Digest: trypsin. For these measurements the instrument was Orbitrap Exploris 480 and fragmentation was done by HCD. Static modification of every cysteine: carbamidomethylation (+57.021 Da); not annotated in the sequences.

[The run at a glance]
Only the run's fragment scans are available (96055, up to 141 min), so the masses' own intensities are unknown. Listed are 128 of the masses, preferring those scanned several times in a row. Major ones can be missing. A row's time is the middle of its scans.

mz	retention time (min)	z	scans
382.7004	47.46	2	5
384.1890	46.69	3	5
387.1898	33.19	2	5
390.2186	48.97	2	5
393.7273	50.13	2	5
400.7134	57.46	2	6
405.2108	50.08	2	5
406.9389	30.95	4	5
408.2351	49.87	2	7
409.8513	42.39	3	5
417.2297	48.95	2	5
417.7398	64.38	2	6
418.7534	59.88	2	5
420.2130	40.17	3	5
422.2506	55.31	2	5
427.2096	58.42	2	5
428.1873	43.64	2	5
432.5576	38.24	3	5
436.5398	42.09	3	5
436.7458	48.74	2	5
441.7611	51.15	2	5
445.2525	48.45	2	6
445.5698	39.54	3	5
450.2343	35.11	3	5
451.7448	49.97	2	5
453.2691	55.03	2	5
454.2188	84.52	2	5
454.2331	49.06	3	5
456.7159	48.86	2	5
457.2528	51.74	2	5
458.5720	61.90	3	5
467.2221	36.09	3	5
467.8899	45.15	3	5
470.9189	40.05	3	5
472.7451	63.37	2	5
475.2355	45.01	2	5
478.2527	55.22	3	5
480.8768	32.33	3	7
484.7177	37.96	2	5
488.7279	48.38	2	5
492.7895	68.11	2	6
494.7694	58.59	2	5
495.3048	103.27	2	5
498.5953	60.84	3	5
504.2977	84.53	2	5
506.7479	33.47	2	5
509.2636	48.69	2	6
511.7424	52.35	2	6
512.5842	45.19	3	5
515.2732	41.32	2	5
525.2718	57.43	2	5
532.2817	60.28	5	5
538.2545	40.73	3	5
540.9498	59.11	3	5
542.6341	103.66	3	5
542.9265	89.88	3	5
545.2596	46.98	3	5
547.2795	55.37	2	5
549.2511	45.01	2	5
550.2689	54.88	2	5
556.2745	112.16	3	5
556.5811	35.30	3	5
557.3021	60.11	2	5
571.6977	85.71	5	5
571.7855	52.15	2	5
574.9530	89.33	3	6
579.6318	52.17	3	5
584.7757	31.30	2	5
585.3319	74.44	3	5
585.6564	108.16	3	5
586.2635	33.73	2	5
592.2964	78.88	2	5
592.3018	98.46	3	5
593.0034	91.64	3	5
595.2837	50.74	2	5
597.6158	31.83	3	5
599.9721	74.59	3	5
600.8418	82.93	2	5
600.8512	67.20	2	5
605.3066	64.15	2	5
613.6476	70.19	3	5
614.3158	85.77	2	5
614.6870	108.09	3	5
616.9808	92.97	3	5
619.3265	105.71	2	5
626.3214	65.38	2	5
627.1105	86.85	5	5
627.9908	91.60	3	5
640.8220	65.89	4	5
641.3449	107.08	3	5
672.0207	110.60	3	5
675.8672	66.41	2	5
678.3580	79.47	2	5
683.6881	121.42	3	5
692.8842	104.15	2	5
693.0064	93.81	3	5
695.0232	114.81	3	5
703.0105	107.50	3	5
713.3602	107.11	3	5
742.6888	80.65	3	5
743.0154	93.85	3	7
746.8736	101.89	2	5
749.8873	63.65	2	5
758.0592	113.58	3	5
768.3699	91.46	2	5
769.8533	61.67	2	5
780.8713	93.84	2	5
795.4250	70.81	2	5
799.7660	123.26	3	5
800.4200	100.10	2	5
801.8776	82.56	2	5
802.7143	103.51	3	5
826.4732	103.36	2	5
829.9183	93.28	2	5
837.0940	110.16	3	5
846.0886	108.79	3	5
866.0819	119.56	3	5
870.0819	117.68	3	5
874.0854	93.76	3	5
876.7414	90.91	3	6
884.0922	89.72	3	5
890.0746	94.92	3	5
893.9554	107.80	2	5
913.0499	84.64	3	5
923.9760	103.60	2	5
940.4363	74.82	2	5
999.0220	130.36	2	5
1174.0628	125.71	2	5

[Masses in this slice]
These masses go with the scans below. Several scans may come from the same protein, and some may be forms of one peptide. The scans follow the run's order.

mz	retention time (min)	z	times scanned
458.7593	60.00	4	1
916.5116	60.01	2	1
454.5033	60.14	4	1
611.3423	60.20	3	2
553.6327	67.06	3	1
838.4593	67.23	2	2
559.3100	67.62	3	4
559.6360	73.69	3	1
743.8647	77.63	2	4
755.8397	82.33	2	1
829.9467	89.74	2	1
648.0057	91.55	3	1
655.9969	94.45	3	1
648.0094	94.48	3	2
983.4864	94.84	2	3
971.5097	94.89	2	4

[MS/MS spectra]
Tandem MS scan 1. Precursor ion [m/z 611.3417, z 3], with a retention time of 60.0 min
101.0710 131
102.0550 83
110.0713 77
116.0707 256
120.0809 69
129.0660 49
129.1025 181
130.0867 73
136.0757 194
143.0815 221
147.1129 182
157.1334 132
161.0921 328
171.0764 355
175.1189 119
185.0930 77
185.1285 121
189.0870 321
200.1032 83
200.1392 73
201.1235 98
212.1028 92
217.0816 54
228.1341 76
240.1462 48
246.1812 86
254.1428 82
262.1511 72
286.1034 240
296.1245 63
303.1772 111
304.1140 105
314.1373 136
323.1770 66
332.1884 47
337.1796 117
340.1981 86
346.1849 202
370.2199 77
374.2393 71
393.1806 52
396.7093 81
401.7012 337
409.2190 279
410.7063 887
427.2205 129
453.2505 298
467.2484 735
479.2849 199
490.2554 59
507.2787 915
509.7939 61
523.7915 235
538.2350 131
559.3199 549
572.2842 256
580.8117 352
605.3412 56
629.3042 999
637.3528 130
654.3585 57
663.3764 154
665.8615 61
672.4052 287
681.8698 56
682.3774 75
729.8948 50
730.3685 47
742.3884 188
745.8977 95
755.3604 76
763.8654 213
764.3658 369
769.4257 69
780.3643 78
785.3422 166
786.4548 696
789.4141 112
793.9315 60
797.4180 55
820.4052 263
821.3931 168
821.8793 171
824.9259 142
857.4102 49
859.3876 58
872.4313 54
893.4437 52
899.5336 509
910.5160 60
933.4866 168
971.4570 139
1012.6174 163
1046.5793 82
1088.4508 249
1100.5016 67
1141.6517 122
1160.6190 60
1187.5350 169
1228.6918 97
Fragment ions: 147.1129 (y1 +K), 246.1812 (y2 +V), 374.2393 (y3 +Q), 559.3199 (y5 +GQ), 672.4052 (y6 +I), 786.4548 (y7 +N), 899.5336 (y8 +L), 1012.6174 (y9 +I), 1141.6517 (y10 +E), 1228.6918 (y11 +S), 663.3764 (y12^2+ +P), 370.2199 (b3 +RVN), 507.2787 (b4 +H), 254.1428 (b4^2+), 346.1849 (b6^2+ +PS), 820.4052 (b7 +E), 410.7063 (b7^2+), 933.4866 (b8 +I), 467.2484 (b8^2+), 1046.5793 (b9 +L), 523.7915 (b9^2+), 1160.6190 (b10 +N), 580.8117 (b10^2+), 637.3528 (b11^2+ +I), 665.8615 (b12^2+ +G), 729.8948 (b13^2+ +Q), 793.9315 (b14^2+ +Q), 129.1025 (y1-18), 130.0867 (y1-17), 769.4257 (y7-17), 120.0809 (b2-17^2+), 490.2554 (b4-17), 337.1796 (b6-18^2+), 401.7012 (b7-18^2+), 479.2849 (a4), 605.3412 (prec-18^3+), 185.0930 (int(PS)), 200.1392 (int(LN-28)), 217.0816 (int(SE)), 228.1341 (int(LN)), 296.1245 (int(PSE-18)), 314.1373 (int(PSE)), 427.2205 (int(PSEI)), 101.0710 (imm Q), 102.0550 (imm E), 110.0713 (imm H)
Peptide call: RVNHPSEILNIGQQVK (almost certain)
Apparently also in the isolation window: STDPNKSEGGDLGYFSR/3 at m/z 610.61, with 175.1189 (y1), 189.0870 (b2), 262.1511 (y2), 304.1140 (b3), 409.2190 (y3), 572.2842 (y4), 629.3042 (y5), 742.3884 (y6), 857.4102 (y7), 971.4570 (y9), 1088.4508 (b11), 1100.5016 (y10), 1187.5350 (y11)

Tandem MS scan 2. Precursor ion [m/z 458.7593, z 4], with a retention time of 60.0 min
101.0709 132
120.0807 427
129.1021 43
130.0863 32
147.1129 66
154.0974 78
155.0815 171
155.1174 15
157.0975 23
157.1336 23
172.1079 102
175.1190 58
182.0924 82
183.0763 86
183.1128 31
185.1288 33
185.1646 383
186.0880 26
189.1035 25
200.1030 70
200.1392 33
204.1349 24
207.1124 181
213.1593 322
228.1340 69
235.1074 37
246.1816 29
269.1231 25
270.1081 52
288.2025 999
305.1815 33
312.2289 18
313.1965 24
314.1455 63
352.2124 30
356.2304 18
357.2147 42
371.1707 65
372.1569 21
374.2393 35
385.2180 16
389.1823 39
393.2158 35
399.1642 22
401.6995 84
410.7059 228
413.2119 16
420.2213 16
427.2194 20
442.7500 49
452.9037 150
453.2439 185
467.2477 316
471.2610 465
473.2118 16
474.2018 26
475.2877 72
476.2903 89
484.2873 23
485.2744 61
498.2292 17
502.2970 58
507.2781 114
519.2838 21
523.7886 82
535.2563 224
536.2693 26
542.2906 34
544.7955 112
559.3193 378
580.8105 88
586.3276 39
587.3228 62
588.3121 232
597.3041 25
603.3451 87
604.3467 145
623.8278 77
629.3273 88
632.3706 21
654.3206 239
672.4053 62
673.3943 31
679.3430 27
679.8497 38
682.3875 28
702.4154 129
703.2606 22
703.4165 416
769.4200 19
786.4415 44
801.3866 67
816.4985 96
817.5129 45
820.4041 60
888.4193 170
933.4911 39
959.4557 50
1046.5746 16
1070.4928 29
The same neutral mass as scan 1, at another charge and at about the same time. The peaks in common include scan 1's b9^2+, b10^2+, y1, y2, y3, y5, y6 and y7.
Fragment ions: 147.1129 (y1 +K), 246.1816 (y2 +V), 374.2393 (y3 +Q), 502.2970 (y4 +Q), 559.3193 (y5 +G), 672.4053 (y6 +I), 786.4415 (y7 +N), 507.2781 (b4), 820.4041 (b7 +PSE), 410.7059 (b7^2+), 933.4911 (b8 +I), 467.2477 (b8^2+), 1046.5746 (b9 +L), 523.7886 (b9^2+), 580.8105 (b10^2+ +N), 129.1021 (y1-18), 130.0863 (y1-17), 356.2304 (y3-18), 357.2147 (y3-17), 484.2873 (y4-18), 485.2744 (y4-17), 542.2906 (y5-17), 769.4200 (y7-17), 120.0807 (b2-17^2+), 352.2124 (b3-18), 401.6995 (b7-18^2+), 314.1455 (int(GQQ)), 413.2119 (int(NIGQ)), 427.2194 (int(PSEI)), 101.0709 (imm Q)
Peptide call: RVNHPSEILNIGQQVK (almost certain)
Apparently also in the isolation window: VLVQGLTGK/2 at m/z 457.79, with 204.1349 (y2), 213.1593 (b2), 305.1815 (y3), 312.2289 (b3), 475.2877 (y5), 603.3451 (y6), 702.4154 (y7)

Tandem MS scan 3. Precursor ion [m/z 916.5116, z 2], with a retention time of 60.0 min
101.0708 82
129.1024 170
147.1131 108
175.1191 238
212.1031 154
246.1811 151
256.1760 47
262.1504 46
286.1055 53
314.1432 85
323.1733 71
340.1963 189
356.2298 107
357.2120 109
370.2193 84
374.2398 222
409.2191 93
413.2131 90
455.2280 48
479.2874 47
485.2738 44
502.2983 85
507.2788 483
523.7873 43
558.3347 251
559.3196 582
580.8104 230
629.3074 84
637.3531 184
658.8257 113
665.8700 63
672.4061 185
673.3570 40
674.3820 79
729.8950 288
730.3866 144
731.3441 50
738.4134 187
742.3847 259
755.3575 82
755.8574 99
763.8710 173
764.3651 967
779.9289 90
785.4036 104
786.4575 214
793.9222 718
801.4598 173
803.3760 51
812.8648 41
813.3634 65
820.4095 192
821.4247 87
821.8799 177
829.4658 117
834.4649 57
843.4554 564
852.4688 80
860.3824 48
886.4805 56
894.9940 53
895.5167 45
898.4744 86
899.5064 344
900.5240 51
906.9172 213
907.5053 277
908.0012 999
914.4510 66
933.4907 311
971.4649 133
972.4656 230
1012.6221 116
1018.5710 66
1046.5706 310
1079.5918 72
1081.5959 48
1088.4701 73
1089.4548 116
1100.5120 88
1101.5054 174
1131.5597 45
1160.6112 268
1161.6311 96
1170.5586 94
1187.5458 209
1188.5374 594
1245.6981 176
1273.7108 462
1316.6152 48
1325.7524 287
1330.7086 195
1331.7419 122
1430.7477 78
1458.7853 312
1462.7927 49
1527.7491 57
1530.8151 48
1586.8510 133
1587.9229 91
Same neutral mass as scan 2, in a different charge state and at about the same time. Shared peaks include that scan's b10^2+, y1, y2, y3, y4, y5, y6 and y7.
Fragment ions: 147.1131 (y1 +K), 246.1811 (y2 +V), 374.2398 (y3 +Q), 502.2983 (y4 +Q), 559.3196 (y5 +G), 672.4061 (y6 +I), 786.4575 (y7 +N), 1012.6221 (y9 +IL), 1325.7524 (y12 +PSE), 1462.7927 (y13 +H), 256.1760 (b2 +RV), 370.2193 (b3 +N), 507.2788 (b4 +H), 820.4095 (b7 +PSE), 933.4907 (b8 +I), 1046.5706 (b9 +L), 523.7873 (b9^2+), 1160.6112 (b10 +N), 580.8104 (b10^2+), 1273.7108 (b11 +I), 637.3531 (b11^2+), 1330.7086 (b12 +G), 665.8700 (b12^2+), 1458.7853 (b13 +Q), 729.8950 (b13^2+), 1586.8510 (b14 +Q), 793.9222 (b14^2+), 843.4554 (b15^2+ +V), 129.1024 (y1-18), 356.2298 (y3-18), 357.2120 (y3-17), 485.2738 (y4-17), 779.9289 (y14-18^2+), 829.4658 (y15-18^2+), 673.3570 (b6-18), 803.3760 (b7-17), 785.4036 (b14-17^2+), 834.4649 (b15-18^2+), 479.2874 (a4), 1245.6981 (a11), 907.5053 (prec-18^2+), 908.0012 (prec-17^2+), 314.1432 (int(GQQ)), 413.2131 (int(NIGQ)), 101.0708 (imm Q)
Peptide call: RVNHPSEILNIGQQVK (almost certain)
Apparently also in the isolation window: STDPNKSEGGDLGYFSR/2 at m/z 915.42, with 175.1191 (y1), 262.1504 (y2), 409.2191 (y3), 629.3074 (y5), 742.3847 (y6), 971.4649 (y9)

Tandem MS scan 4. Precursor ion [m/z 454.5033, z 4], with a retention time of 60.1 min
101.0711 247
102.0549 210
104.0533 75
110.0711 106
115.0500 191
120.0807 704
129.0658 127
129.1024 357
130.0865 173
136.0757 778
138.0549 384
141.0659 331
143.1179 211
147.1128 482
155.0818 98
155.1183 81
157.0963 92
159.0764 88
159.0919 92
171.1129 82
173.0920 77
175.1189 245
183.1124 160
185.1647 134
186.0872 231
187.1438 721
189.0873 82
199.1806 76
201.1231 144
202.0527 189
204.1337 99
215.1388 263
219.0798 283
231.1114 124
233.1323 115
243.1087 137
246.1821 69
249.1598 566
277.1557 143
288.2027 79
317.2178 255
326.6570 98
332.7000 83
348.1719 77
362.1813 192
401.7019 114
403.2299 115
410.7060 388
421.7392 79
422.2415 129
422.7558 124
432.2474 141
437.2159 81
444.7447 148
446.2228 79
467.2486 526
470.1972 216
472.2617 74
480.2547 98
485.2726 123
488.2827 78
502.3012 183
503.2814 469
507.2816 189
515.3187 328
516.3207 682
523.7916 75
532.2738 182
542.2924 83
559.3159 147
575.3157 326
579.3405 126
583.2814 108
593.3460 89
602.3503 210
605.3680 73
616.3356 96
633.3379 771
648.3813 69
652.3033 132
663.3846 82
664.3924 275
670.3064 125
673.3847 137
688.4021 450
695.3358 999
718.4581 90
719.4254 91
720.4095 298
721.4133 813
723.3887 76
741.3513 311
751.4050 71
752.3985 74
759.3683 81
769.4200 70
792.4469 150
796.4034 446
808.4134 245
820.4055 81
Fragment ions: none made
Peptide call: unidentified

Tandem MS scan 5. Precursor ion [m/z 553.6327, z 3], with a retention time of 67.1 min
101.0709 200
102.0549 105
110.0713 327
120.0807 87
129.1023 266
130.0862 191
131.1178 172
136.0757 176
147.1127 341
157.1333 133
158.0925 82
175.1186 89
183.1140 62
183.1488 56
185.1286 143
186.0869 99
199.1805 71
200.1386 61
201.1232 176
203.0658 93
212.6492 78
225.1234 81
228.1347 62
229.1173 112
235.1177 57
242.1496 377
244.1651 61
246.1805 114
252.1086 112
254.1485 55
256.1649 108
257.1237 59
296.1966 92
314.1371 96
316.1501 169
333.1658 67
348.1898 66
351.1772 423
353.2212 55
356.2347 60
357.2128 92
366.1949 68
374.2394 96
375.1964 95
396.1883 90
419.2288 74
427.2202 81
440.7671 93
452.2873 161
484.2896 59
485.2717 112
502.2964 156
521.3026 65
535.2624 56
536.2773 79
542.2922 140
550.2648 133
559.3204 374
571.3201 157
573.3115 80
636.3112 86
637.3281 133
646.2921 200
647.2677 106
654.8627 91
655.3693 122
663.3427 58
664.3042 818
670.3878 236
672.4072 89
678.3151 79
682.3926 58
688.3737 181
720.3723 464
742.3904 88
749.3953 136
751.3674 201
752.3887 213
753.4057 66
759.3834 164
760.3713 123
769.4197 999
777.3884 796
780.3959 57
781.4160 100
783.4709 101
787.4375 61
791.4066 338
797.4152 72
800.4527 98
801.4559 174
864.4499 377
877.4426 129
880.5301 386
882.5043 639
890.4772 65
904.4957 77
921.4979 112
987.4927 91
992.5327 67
Against scan 1, the neutral mass is about 173.13 Da lighter. The peaks in common include that scan's y1, y2, y3, y5 and y6. Shifted by that mass: scan 1's b10 to 987.4927 (b9 here).
Fragment ions: 147.1127 (y1 +K), 246.1805 (y2 +V), 374.2394 (y3 +Q), 502.2964 (y4 +Q), 559.3204 (y5 +G), 672.4072 (y6 +I), 769.4197 (y7 +N(-nh3)), 882.5043 (y8 +L), 654.8627 (y12^2+), 351.1772 (b3 +VNH), 535.2624 (b5 +PS), 664.3042 (b6 +E), 777.3884 (b7 +I), 890.4772 (b8 +L), 987.4927 (b9 +N(-nh3)), 129.1023 (y1-18), 130.0862 (y1-17), 357.2128 (y3-17), 484.2896 (y4-18), 485.2717 (y4-17), 542.2922 (y5-17), 752.3887 (y7-17), 333.1658 (b3-18), 646.2921 (b6-18), 759.3834 (b7-18), 636.3112 (a6), 749.3953 (a7), 158.0925 (int(GQ-28)), 186.0869 (int(GQ)), 200.1386 (int(QV-28)), 228.1347 (int(QV)), 235.1177 (int(HP)), 252.1086 (int(NH)), 257.1237 (int(QQ)), 314.1371 (int(PSE)), 396.1883 (int(N(-nh3)IGQ)), 427.2202 (int(PSEI)), 101.0709 (imm Q), 102.0549 (imm E), 110.0713 (imm H), 655.3693 (y12^2+ 13C)
Peptide call: VNHPSEILN(-nh3)IGQQVK (more likely than not)

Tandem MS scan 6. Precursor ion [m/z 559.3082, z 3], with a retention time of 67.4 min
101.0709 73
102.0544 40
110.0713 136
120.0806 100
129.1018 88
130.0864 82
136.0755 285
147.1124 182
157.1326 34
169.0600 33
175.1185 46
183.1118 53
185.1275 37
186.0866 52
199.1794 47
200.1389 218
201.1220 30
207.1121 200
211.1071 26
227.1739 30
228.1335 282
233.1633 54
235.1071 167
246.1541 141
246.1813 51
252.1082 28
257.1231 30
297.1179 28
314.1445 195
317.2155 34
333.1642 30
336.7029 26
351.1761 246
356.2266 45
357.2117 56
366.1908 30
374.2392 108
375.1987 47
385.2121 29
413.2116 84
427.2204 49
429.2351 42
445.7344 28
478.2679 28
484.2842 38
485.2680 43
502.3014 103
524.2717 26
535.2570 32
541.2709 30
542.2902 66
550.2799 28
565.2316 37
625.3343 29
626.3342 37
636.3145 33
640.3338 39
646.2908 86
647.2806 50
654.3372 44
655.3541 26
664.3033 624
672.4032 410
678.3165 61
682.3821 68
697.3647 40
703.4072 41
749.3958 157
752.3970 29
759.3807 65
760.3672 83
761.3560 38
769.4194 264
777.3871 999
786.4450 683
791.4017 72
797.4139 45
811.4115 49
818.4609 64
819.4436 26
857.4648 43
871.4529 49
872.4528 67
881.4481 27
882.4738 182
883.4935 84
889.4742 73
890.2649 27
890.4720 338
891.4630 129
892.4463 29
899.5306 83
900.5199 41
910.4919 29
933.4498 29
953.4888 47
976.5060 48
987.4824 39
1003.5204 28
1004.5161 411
Compared with scan 1, this peptide measures about 156.10 Da lighter. The peaks in common include scan 1's y1, y2, y3, y6, y7 and y8. Moved by the same mass, divided by the ion's charge: that scan's b4 to 351.1761 (b3 here), b7 to 664.3033 (b6 here), b8 to 777.3871 (b7 here), b9 to 890.4720 (b8 here), b9^2+ to 445.7344 (b8^2+ here).
Fragment ions: 147.1124 (y1 +K), 246.1813 (y2 +V), 374.2392 (y3 +Q), 502.3014 (y4 +Q), 672.4032 (y6 +IG), 336.7029 (y6^2+), 786.4450 (y7 +N), 899.5306 (y8 +L), 351.1761 (b3 +VNH), 535.2570 (b5 +PS), 664.3033 (b6 +E), 777.3871 (b7 +I), 890.4720 (b8 +L), 445.7344 (b8^2+), 1004.5161 (b9 +N), 129.1018 (y1-18), 130.0864 (y1-17), 356.2266 (y3-18), 357.2117 (y3-17), 484.2842 (y4-18), 485.2680 (y4-17), 542.2902 (y5-17), 769.4194 (y7-17), 385.2121 (y7-17^2+), 333.1642 (b3-18), 646.2908 (b6-18), 647.2806 (b6-17), 759.3807 (b7-18), 760.3672 (b7-17), 872.4528 (b8-18), 987.4824 (b9-17), 749.3958 (a7), 186.0866 (int(GQ)), 199.1794 (int(IL-28)), 200.1389 (int(LN-28)), 227.1739 (int(IL)), 228.1335 (int(LN)), 252.1082 (int(NH)), 257.1231 (int(QQ)), 314.1445 (int(GQQ)), 413.2116 (int(NIGQ)), 427.2204 (int(PSEI)), 101.0709 (imm Q), 102.0544 (imm E), 110.0713 (imm H)
Peptide call: VNHPSEILNIGQQVK (almost certain)

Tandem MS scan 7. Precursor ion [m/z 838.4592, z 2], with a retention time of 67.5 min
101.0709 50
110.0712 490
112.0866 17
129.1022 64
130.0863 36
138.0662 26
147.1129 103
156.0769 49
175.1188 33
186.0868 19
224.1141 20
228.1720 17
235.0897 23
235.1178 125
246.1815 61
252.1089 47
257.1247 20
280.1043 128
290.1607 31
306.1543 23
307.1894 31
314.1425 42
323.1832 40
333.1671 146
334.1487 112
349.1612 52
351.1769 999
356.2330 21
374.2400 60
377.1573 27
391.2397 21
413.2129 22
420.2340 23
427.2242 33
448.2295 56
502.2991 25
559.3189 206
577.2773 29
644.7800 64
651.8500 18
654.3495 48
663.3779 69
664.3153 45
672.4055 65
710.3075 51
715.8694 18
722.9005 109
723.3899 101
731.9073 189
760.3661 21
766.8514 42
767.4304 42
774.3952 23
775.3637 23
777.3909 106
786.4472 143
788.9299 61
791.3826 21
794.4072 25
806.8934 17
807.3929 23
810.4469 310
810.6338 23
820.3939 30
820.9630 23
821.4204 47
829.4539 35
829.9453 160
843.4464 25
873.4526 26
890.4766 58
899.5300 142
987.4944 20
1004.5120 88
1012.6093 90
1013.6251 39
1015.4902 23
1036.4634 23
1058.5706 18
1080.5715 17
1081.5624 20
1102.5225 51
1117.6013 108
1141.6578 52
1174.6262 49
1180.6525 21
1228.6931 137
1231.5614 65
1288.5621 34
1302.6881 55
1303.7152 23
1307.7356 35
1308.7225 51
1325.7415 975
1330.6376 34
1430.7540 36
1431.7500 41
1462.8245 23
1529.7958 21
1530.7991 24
The same neutral mass as scan 6, at another charge and at about the same time. The peaks in common include that scan's b9, y1, y2, y3, y4, y6, y7 and y8.
Fragment ions: 147.1129 (y1 +K), 246.1815 (y2 +V), 374.2400 (y3 +Q), 502.2991 (y4 +Q), 559.3189 (y5 +G), 672.4055 (y6 +I), 786.4472 (y7 +N), 899.5300 (y8 +L), 1012.6093 (y9 +I), 1141.6578 (y10 +E), 1228.6931 (y11 +S), 1325.7415 (y12 +P), 663.3779 (y12^2+), 1462.8245 (y13 +H), 731.9073 (y13^2+), 788.9299 (y14^2+ +N), 351.1769 (b3 +VNH), 448.2295 (b4 +P), 664.3153 (b6 +SE), 777.3909 (b7 +I), 890.4766 (b8 +L), 1004.5120 (b9 +N), 1117.6013 (b10 +I), 1174.6262 (b11 +G), 1302.6881 (b12 +Q), 651.8500 (b12^2+), 1430.7540 (b13 +Q), 715.8694 (b13^2+), 1529.7958 (b14 +V), 129.1022 (y1-18), 130.0863 (y1-17), 228.1720 (y2-18), 1307.7356 (y12-18), 1308.7225 (y12-17), 722.9005 (y13-18^2+), 723.3899 (y13-17^2+), 333.1671 (b3-18), 334.1487 (b3-17), 760.3661 (b7-17), 873.4526 (b8-17), 987.4944 (b9-17), 323.1832 (a3), 420.2340 (a4), 829.4539 (prec-18^2+), 829.9453 (prec-17^2+), 186.0868 (int(GQ)), 224.1141 (int(NH-28)), 235.1178 (int(HP)), 252.1089 (int(NH)), 257.1247 (int(QQ)), 349.1612 (int(NHP)), 413.2129 (int(NIGQ)), 654.3495 (int(PSEILN)), 101.0709 (imm Q), 110.0712 (imm H), 1431.7500 (b13 13C), 1530.7991 (b14 13C)
Peptide call: VNHPSEILNIGQQVK (almost certain)

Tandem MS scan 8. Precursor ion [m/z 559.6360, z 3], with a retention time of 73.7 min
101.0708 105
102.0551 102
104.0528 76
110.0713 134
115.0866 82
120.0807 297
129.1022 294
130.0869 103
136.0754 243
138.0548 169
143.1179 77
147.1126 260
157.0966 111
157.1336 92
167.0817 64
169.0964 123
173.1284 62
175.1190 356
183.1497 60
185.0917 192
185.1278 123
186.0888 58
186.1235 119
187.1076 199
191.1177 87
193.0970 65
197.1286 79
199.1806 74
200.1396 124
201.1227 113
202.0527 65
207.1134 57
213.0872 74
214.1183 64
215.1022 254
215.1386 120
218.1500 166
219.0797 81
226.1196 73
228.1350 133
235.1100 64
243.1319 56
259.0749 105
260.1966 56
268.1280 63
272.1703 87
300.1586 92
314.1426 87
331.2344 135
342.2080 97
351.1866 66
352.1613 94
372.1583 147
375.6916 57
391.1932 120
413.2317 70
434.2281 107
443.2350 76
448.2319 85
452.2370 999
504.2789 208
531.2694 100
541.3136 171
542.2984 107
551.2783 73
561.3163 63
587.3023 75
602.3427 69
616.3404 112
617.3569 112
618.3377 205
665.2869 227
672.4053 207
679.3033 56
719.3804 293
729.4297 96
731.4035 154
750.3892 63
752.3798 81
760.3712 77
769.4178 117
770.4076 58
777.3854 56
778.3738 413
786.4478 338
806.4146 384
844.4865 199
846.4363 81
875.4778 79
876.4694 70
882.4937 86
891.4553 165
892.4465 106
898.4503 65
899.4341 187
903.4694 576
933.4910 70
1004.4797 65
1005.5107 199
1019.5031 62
Compared with scan 7, the neutral mass is about 0.98 Da heavier. Recurring here: that scan's y1, y6 and y7. Shifted by that mass: that scan's b3 to 352.1613, b6 to 665.2869, b7 to 778.3738, b8 to 891.4553.
Fragment ions: 147.1126 (y1 +K), 672.4053 (y6), 786.4478 (y7 +N), 215.1022 (b2 +VN(deam)), 352.1613 (b3 +H), 665.2869 (b6 +PSE), 778.3738 (b7 +I), 891.4553 (b8 +L), 129.1022 (y1-18), 130.0869 (y1-17), 542.2984 (y5-17), 769.4178 (y7-17), 551.2783 (b10-17^2+), 187.1076 (a2), 101.0708 (imm Q), 102.0551 (imm E), 110.0713 (imm H)
Peptide call: VN(deam)HPSEILNIGQQVK (highly likely)

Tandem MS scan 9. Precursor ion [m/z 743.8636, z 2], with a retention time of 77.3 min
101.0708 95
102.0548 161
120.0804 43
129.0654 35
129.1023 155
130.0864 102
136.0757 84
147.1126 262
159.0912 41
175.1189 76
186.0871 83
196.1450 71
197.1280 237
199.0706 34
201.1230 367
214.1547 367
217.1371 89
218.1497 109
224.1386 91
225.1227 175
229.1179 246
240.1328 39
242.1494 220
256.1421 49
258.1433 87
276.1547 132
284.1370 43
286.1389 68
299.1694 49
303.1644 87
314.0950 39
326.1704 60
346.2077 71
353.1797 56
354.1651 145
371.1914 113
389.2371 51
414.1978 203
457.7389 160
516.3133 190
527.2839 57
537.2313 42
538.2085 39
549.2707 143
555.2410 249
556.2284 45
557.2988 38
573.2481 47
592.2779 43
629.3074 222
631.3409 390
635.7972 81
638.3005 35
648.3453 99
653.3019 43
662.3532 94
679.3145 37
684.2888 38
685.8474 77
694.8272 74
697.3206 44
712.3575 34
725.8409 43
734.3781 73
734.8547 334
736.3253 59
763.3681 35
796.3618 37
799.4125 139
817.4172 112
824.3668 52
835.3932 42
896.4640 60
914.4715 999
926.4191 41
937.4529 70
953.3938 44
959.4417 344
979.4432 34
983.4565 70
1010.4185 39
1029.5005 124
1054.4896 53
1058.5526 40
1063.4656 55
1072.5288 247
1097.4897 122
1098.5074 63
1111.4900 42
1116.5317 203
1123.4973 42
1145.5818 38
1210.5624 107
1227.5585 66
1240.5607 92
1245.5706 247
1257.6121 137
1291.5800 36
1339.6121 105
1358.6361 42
Fragment ions: 147.1126 (y1 +K), 218.1497 (y2 +A), 346.2077 (y3 +Q), 516.3133 (y5 +GI), 631.3409 (y6 +D), 817.4172 (y7 +W), 914.4715 (y8 +P), 457.7389 (y8^2+), 1029.5005 (y9 +D), 1116.5317 (y10 +S), 1245.5706 (y11 +E), 242.1494 (b2 +QL), 371.1914 (b3 +E), 573.2481 (b5 +SD), 129.1023 (y1-18), 130.0864 (y1-17), 201.1230 (y2-17), 799.4125 (y7-18), 896.4640 (y8-18), 1227.5585 (y11-18), 224.1386 (b2-18), 225.1227 (b2-17), 353.1797 (b3-18), 354.1651 (b3-17), 555.2410 (b5-18), 556.2284 (b5-17), 953.3938 (b8-18), 1010.4185 (b9-18), 1123.4973 (b10-18), 101.0708 (a1), 214.1547 (a2), 734.8547 (prec-18^2+), 256.1421 (int(PW-28)), 284.1370 (int(PW)), 286.1389 (int(DGI)), 299.1694 (int(GIQ)), 414.1978 (int(DGIQ)), 102.0548 (imm E), 159.0912 (imm W)
Peptide call: QLESDPWDGIQAK (almost certain)
Apparently also in the isolation window: MLGEAGYDPYAAAR/2 at m/z 742.85, with 175.1189 (y1), 648.3453 (y6), 763.3681 (y7), 983.4565 (y9), 1054.4896 (y10), 1240.5607 (y12)

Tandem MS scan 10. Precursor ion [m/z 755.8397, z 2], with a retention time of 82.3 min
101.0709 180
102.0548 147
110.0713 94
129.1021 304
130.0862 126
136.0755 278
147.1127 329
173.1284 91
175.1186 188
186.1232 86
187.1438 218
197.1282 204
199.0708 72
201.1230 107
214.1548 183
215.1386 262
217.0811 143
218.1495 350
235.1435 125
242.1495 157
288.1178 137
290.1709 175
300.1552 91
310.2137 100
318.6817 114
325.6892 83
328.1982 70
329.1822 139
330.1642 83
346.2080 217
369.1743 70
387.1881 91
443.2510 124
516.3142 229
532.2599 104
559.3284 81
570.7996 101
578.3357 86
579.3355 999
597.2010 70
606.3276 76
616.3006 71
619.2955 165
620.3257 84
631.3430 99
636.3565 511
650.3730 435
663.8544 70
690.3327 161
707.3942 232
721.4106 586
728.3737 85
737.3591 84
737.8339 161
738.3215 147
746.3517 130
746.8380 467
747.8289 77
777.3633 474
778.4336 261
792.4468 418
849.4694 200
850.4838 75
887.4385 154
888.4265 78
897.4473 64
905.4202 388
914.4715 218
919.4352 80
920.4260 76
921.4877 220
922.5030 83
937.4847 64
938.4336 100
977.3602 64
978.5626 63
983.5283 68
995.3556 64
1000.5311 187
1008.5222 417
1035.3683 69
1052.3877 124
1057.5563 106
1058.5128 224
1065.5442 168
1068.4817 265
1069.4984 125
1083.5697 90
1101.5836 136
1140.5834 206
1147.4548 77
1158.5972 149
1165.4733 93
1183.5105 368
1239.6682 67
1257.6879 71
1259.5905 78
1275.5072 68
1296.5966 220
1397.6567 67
Against scan 9, the neutral mass is about 23.95 Da heavier. The peaks in common include scan 9's b2, y1, y2, y3, y5, y6 and y8.
Fragment ions: 147.1127 (y1 +K), 218.1495 (y2 +A), 346.2080 (y3 +Q), 516.3142 (y5 +GI), 631.3430 (y6 +D), 914.4715 (y8 +PW), 242.1495 (b2 +QL), 1052.3877 (b9), 1165.4733 (b10 +I), 129.1021 (y1-18), 130.0862 (y1-17), 201.1230 (y2-17), 328.1982 (y3-18), 329.1822 (y3-17), 897.4473 (y8-17), 977.3602 (b8-18), 1035.3683 (b9-17), 1147.4548 (b10-18), 101.0709 (a1), 214.1548 (a2), 746.8380 (prec-18^2+), 330.1642 (int(LES)), 102.0548 (imm E)
Peptide call: QLESDPWDGIQAK with an aluminium ion in place of three protons (+23.958 Da); the site is not settled (highly likely)

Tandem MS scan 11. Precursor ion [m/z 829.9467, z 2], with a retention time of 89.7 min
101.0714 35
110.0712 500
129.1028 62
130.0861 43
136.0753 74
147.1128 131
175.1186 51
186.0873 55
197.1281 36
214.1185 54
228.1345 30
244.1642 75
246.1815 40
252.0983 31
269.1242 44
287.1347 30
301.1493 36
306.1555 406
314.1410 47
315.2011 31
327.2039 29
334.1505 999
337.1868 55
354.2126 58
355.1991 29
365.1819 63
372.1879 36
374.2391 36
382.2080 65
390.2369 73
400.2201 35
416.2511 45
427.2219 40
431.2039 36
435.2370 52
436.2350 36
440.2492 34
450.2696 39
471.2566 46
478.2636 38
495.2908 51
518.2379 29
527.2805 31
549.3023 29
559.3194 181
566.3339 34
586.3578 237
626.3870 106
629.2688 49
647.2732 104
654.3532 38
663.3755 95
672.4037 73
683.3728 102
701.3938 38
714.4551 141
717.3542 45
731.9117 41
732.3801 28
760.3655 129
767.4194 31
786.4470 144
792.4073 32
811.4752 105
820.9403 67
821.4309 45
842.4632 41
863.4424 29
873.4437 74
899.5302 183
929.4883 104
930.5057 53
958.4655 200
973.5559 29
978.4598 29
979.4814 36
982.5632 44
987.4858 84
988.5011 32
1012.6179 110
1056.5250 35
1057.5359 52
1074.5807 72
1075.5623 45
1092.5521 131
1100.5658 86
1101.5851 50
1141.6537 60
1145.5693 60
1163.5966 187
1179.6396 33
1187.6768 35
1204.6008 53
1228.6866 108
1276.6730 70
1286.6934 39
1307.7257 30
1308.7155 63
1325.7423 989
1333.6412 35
Relative to scan 6, the neutral mass is about 17.02 Da lighter. The peaks in common include scan 6's y1, y2, y3, y6, y7 and y8. Moved by the same mass: scan 6's b3 to 334.1505, b5 to 518.2379, b6 to 647.2732, b7 to 760.3655, b8 to 873.4437.
Fragment ions: 147.1128 (y1 +K), 246.1815 (y2 +V), 374.2391 (y3 +Q), 559.3194 (y5 +GQ), 672.4037 (y6 +I), 786.4470 (y7 +N), 899.5302 (y8 +L), 450.2696 (y8^2+), 1012.6179 (y9 +I), 1141.6537 (y10 +E), 1228.6866 (y11 +S), 1325.7423 (y12 +P), 663.3755 (y12^2+), 731.9117 (y13^2+ +H), 334.1505 (b3 +VN(-nh3)H), 431.2039 (b4 +P), 518.2379 (b5 +S), 647.2732 (b6 +E), 760.3655 (b7 +I), 873.4437 (b8 +L), 987.4858 (b9 +N), 1100.5658 (b10 +I), 129.1028 (y1-18), 130.0861 (y1-17), 1307.7257 (y12-18), 1308.7155 (y12-17), 629.2688 (b6-18), 306.1555 (a3), 820.9403 (prec-18^2+), 821.4309 (prec-17^2+), 186.0873 (int(GQ)), 228.1345 (int(LN)), 427.2219 (int(PSEI)), 101.0714 (imm Q), 110.0712 (imm H)
Peptide call: VN(-nh3)HPSEILNIGQQVK (more likely than not)

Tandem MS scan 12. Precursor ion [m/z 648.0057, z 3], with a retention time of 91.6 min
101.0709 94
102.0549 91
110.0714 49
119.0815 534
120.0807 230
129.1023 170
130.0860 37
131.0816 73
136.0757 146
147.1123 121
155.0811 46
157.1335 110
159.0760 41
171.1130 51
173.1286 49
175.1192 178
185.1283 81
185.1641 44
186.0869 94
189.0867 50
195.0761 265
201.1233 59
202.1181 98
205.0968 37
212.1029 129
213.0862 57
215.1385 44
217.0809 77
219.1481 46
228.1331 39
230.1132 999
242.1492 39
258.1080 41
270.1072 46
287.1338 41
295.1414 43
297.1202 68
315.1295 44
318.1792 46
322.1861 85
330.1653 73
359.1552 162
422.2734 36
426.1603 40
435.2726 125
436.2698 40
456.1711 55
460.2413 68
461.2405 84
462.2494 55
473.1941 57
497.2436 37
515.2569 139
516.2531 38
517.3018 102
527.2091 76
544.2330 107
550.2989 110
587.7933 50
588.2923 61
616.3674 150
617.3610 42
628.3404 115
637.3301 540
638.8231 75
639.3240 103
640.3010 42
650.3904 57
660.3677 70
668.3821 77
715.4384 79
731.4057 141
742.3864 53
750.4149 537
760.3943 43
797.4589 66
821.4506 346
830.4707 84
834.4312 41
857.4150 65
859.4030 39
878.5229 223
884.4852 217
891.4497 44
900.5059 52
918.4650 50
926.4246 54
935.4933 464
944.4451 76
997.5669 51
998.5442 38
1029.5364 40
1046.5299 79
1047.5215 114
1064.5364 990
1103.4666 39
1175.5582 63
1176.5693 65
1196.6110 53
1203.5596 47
Fragment ions: 147.1123 (y1 +K), 422.2734 (y3 +FK), 650.3904 (y5 +LD), 797.4589 (y6 +F), 884.4852 (y7 +S), 997.5669 (y8 +L), 515.2569 (b5), 628.3404 (b6 +I), 742.3864 (b7 +N), 857.4150 (b8 +D), 944.4451 (b9 +S), 129.1023 (y1-18), 130.0860 (y1-17), 497.2436 (b5-18), 926.4246 (b9-18), 120.0807 (imm F)
Peptide call: RADATINDSLSFLDFKK with an M+1 precursor (highly likely)
Apparently also in the isolation window: TQENALSDIFR/2 at m/z 647.33, with 175.1192 (y1), 230.1132 (b2), 322.1861 (y2), 359.1552 (b3), 435.2726 (y3), 544.2330 (b5), 550.2989 (y4), 637.3301 (y5), 750.4149 (y6), 821.4506 (y7), 935.4933 (y8), 1064.5364 (y9)

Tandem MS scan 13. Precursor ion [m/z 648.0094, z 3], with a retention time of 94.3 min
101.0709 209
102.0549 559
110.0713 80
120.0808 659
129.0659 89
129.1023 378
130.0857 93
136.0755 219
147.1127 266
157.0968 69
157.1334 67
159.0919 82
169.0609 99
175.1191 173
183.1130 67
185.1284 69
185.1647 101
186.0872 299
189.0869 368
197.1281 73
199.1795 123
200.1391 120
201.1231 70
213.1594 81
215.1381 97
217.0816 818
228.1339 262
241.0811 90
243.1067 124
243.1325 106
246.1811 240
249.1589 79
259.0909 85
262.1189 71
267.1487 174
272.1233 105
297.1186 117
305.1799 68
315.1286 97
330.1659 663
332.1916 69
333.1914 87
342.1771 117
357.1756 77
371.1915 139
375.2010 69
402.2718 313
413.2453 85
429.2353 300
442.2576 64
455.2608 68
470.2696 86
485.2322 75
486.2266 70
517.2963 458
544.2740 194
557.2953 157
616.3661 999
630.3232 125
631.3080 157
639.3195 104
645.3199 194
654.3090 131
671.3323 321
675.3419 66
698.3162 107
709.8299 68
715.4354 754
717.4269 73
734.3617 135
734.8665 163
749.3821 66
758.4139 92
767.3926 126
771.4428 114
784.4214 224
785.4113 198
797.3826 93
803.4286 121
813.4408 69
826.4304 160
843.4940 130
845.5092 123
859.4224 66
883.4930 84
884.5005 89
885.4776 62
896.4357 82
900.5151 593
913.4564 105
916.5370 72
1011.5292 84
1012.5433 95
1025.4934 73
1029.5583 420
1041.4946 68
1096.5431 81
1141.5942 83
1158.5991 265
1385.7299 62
Fragment ions: 147.1127 (y1 +K), 246.1811 (y2 +V), 402.2718 (y4 +GV), 517.2963 (y5 +D), 616.3661 (y6 +V), 715.4354 (y7 +V), 843.4940 (y8 +Q), 900.5151 (y9 +G), 1029.5583 (y10 +E), 1158.5991 (y11 +E), 1385.7299 (y13 +NL), 217.0816 (b2 +SE), 330.1659 (b3 +I), 429.2353 (b4 +V), 557.2953 (b5 +Q), 671.3323 (b6 +N), 784.4214 (b7 +L), 913.4564 (b8 +E), 129.1023 (y1-18), 130.0857 (y1-17), 413.2453 (y8-18^2+), 883.4930 (y9-17), 654.3090 (b6-17), 767.3926 (b7-17), 896.4357 (b8-17), 189.0869 (a2), 157.0968 (int(GV)), 185.1647 (int(IV-28)), 186.0872 (int(GQ)), 200.1391 (int(VQ-28)), 213.1594 (int(IV)), 215.1381 (int(EI-28)), 228.1339 (int(VQ)), 241.0811 (int(EE-18)), 243.1067 (int(QN)), 243.1325 (int(EI)), 259.0909 (int(EE)), 272.1233 (int(VDG)), 297.1186 (int(EGQ-18)), 315.1286 (int(EGQ)), 342.1771 (int(VQN)), 357.1756 (int(NLE)), 371.1915 (int(VVDG)), 455.2608 (int(IVQN)), 485.2322 (int(QNLE)), 101.0709 (imm Q), 102.0549 (imm E), 884.5005 (y9-17 13C)
Peptide call: SEIVQNLEEGQVVDGVVK (almost certain)

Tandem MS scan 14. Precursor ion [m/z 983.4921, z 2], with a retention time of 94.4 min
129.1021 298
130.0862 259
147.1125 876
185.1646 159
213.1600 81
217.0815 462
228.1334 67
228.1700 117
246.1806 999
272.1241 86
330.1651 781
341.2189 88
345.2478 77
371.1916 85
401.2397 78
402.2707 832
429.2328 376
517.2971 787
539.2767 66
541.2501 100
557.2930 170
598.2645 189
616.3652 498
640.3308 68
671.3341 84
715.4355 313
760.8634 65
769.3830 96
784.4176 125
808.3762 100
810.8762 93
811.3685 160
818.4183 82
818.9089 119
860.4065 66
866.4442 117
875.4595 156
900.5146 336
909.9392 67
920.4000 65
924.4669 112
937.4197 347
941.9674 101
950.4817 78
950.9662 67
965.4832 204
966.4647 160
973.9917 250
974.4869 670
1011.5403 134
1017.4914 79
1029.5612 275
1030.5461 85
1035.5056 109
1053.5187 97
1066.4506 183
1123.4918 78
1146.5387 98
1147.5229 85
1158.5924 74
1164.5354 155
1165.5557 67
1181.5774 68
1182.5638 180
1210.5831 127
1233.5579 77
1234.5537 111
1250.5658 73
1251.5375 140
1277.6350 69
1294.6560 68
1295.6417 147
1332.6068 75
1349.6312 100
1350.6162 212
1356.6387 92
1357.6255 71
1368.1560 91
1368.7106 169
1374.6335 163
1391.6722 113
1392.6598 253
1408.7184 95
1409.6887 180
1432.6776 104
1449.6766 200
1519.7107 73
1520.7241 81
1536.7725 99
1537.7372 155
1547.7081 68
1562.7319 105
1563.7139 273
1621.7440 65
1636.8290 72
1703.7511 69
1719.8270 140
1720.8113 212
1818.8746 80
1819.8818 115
Relative to scan 13, the neutral mass is about 23.96 Da heavier. Recurring here: that scan's y1, y2, y4, y5, y6, y7, y9 and y10. Shifted by that mass: scan 13's b8 to 937.4197, y11 to 1182.5638, y13 to 1409.6887.
Fragment ions: 147.1125 (y1 +K), 246.1806 (y2 +V), 345.2478 (y3 +V), 402.2707 (y4 +G), 517.2971 (y5 +D), 616.3652 (y6 +V), 715.4355 (y7 +V), 900.5146 (y9 +GQ), 1029.5612 (y10 +E), 1182.5638 (y11 +E(al)), 1295.6417 (y12 +L), 1409.6887 (y13 +N), 1537.7372 (y14 +Q), 769.3830 (y14^2+), 1636.8290 (y15 +V), 818.9089 (y15^2+), 875.4595 (y16^2+ +I), 217.0815 (b2 +SE), 330.1651 (b3 +I), 429.2328 (b4 +V), 557.2930 (b5 +Q), 671.3341 (b6 +N), 784.4176 (b7 +L), 937.4197 (b8 +E(al)), 1066.4506 (b9 +E), 1123.4918 (b10 +G), 1251.5375 (b11 +Q), 1350.6162 (b12 +V), 1449.6766 (b13 +V), 1621.7440 (b15 +DG), 1720.8113 (b16 +V), 1819.8818 (b17 +V), 129.1021 (y1-18), 130.0862 (y1-17), 228.1700 (y2-18), 1011.5403 (y10-18), 1164.5354 (y11-18), 1277.6350 (y12-18), 1391.6722 (y13-18), 1392.6598 (y13-17), 1519.7107 (y14-18), 1520.7241 (y14-17), 760.8634 (y14-17^2+), 866.4442 (y16-18^2+), 539.2767 (b5-18), 920.4000 (b8-17), 1332.6068 (b12-18), 1703.7511 (b16-17), 401.2397 (a4), 974.4869 (prec-18^2+), 185.1646 (int(IV-28)), 213.1600 (int(IV)), 228.1334 (int(VQ)), 272.1241 (int(VDG)), 341.2189 (int(IVQ)), 371.1916 (int(VVDG))
Peptide call: SEIVQNLEEGQVVDGVVK with an aluminium ion in place of three protons (+23.958 Da); the site is not settled (highly likely)

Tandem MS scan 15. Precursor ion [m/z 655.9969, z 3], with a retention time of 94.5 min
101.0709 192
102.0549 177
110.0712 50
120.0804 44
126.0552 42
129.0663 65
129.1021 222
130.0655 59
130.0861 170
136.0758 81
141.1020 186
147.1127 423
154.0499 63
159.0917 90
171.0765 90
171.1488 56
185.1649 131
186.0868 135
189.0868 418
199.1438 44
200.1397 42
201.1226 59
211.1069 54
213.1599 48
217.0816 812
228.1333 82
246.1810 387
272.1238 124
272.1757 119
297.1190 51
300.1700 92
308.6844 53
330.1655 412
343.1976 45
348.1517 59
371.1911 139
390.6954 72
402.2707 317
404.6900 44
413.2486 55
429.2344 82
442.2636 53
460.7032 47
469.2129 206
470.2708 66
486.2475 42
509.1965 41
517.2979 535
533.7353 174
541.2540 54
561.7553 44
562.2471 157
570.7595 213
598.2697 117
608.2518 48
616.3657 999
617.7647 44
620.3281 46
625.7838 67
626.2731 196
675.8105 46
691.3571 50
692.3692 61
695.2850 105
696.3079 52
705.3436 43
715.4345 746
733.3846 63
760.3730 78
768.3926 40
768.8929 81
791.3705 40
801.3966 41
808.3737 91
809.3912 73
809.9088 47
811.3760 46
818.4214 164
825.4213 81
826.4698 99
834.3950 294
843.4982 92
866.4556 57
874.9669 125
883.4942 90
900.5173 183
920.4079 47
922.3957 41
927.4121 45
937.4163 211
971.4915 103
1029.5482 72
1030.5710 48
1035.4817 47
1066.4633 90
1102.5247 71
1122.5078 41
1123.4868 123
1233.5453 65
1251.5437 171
Same neutral mass and time as scan 14, whose b11, y2, y4, y5, y6, y7, y9 and y10 recur. So this is probably the same peptide, although on its own this scan gives no match.
Fragment ions: none made
Peptide call: unknown

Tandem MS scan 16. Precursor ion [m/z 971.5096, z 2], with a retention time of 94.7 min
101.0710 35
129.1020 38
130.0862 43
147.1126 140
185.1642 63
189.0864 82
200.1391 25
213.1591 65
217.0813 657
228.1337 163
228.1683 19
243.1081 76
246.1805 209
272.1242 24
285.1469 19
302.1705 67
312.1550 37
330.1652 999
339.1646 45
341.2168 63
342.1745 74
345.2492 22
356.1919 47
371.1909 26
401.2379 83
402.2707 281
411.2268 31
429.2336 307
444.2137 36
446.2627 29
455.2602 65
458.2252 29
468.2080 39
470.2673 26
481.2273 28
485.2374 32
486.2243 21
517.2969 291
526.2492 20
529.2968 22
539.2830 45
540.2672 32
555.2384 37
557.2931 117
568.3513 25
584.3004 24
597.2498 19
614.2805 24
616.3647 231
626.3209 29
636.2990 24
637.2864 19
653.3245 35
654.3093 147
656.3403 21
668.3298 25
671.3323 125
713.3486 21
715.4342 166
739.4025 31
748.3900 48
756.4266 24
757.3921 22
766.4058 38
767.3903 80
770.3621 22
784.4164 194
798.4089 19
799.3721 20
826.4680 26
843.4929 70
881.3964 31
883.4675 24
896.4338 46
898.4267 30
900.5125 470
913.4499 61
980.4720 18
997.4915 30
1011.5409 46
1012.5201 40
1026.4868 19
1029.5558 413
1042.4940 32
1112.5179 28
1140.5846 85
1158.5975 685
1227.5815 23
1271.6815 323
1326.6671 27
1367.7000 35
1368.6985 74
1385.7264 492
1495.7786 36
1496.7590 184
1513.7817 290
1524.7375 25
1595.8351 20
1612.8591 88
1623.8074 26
Same neutral mass as scan 13, at another charge and at about the same time. Recurring here: scan 13's y5, y6, y7, y8, y9, y10, y11 and y13.
Fragment ions: 147.1126 (y1 +K), 246.1805 (y2 +V), 345.2492 (y3 +V), 402.2707 (y4 +G), 517.2969 (y5 +D), 616.3647 (y6 +V), 715.4342 (y7 +V), 843.4929 (y8 +Q), 900.5125 (y9 +G), 1029.5558 (y10 +E), 1158.5975 (y11 +E), 1271.6815 (y12 +L), 1385.7264 (y13 +N), 1513.7817 (y14 +Q), 757.3921 (y14^2+), 1612.8591 (y15 +V), 217.0813 (b2 +SE), 330.1652 (b3 +I), 429.2336 (b4 +V), 557.2931 (b5 +Q), 671.3323 (b6 +N), 784.4164 (b7 +L), 1042.4940 (b9 +EE), 1227.5815 (b11 +GQ), 129.1020 (y1-18), 130.0862 (y1-17), 228.1683 (y2-18), 826.4680 (y8-17), 1011.5409 (y10-18), 1012.5201 (y10-17), 1140.5846 (y11-18), 1368.6985 (y13-17), 1495.7786 (y14-18), 1496.7590 (y14-17), 748.3900 (y14-18^2+), 1595.8351 (y15-17), 798.4089 (y15-17^2+), 312.1550 (b3-18), 411.2268 (b4-18), 539.2830 (b5-18), 540.2672 (b5-17), 653.3245 (b6-18), 654.3093 (b6-17), 766.4058 (b7-18), 767.3903 (b7-17), 896.4338 (b8-17), 189.0864 (a2), 302.1705 (a3), 401.2379 (a4), 529.2968 (a5), 756.4266 (a7), 185.1642 (int(IV-28)), 200.1391 (int(VQ-28)), 213.1591 (int(IV)), 228.1337 (int(VQ)), 243.1081 (int(QN)), 272.1242 (int(VDG)), 341.2168 (int(IVQ)), 342.1745 (int(VQN)), 356.1919 (int(QNL)), 371.1909 (int(VVDG)), 455.2602 (int(IVQN)), 485.2374 (int(QNLE)), 101.0710 (imm Q)
Peptide call: SEIVQNLEEGQVVDGVVK (almost certain)

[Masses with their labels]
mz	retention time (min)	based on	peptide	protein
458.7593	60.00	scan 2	RVNHPSEILNIGQQVK	rpsA
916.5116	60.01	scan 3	RVNHPSEILNIGQQVK	rpsA
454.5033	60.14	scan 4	unlabelled	-
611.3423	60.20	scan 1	RVNHPSEILNIGQQVK	rpsA
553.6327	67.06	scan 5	VNHPSEILN(-nh3)IGQQVK (uncertain)	rpsA, if the peptide is right
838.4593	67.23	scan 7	VNHPSEILNIGQQVK	rpsA
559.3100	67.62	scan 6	VNHPSEILNIGQQVK	rpsA
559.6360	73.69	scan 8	VN(deam)HPSEILNIGQQVK	rpsA
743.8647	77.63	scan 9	QLESDPWDGIQAK	rpsA
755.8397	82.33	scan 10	QLESDPWDGIQAK with an aluminium ion in place of three protons (+23.958 Da); the site is not settled	rpsA
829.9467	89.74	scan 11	VN(-nh3)HPSEILNIGQQVK (uncertain)	rpsA, if the peptide is right
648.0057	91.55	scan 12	RADATINDSLSFLDFKK with an M+1 precursor	Solute-binding component of ABC transporter (Q1MAC1)
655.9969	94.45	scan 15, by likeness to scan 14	SEIVQNLEEGQVVDGVVK + an aluminium ion in place of three protons (+23.958 Da) (site open)	rpsA
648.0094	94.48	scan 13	SEIVQNLEEGQVVDGVVK	rpsA
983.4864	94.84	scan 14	SEIVQNLEEGQVVDGVVK and an aluminium ion in place of three protons (+23.958 Da), position not fixed by the fragments	rpsA
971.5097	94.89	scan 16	SEIVQNLEEGQVVDGVVK	rpsA

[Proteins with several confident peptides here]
- Scans 1, 2, 3, 6, 7, 8, 9, 10, 13, 14 and 16: 4 peptides of 30S ribosomal protein S1 (rpsA, Q1MN58, Rhizobium johnstonii). These scans cover residues 189-206, 233-248 and 267-279 of its 567 residues. Scans 5 and 11 may belong here too.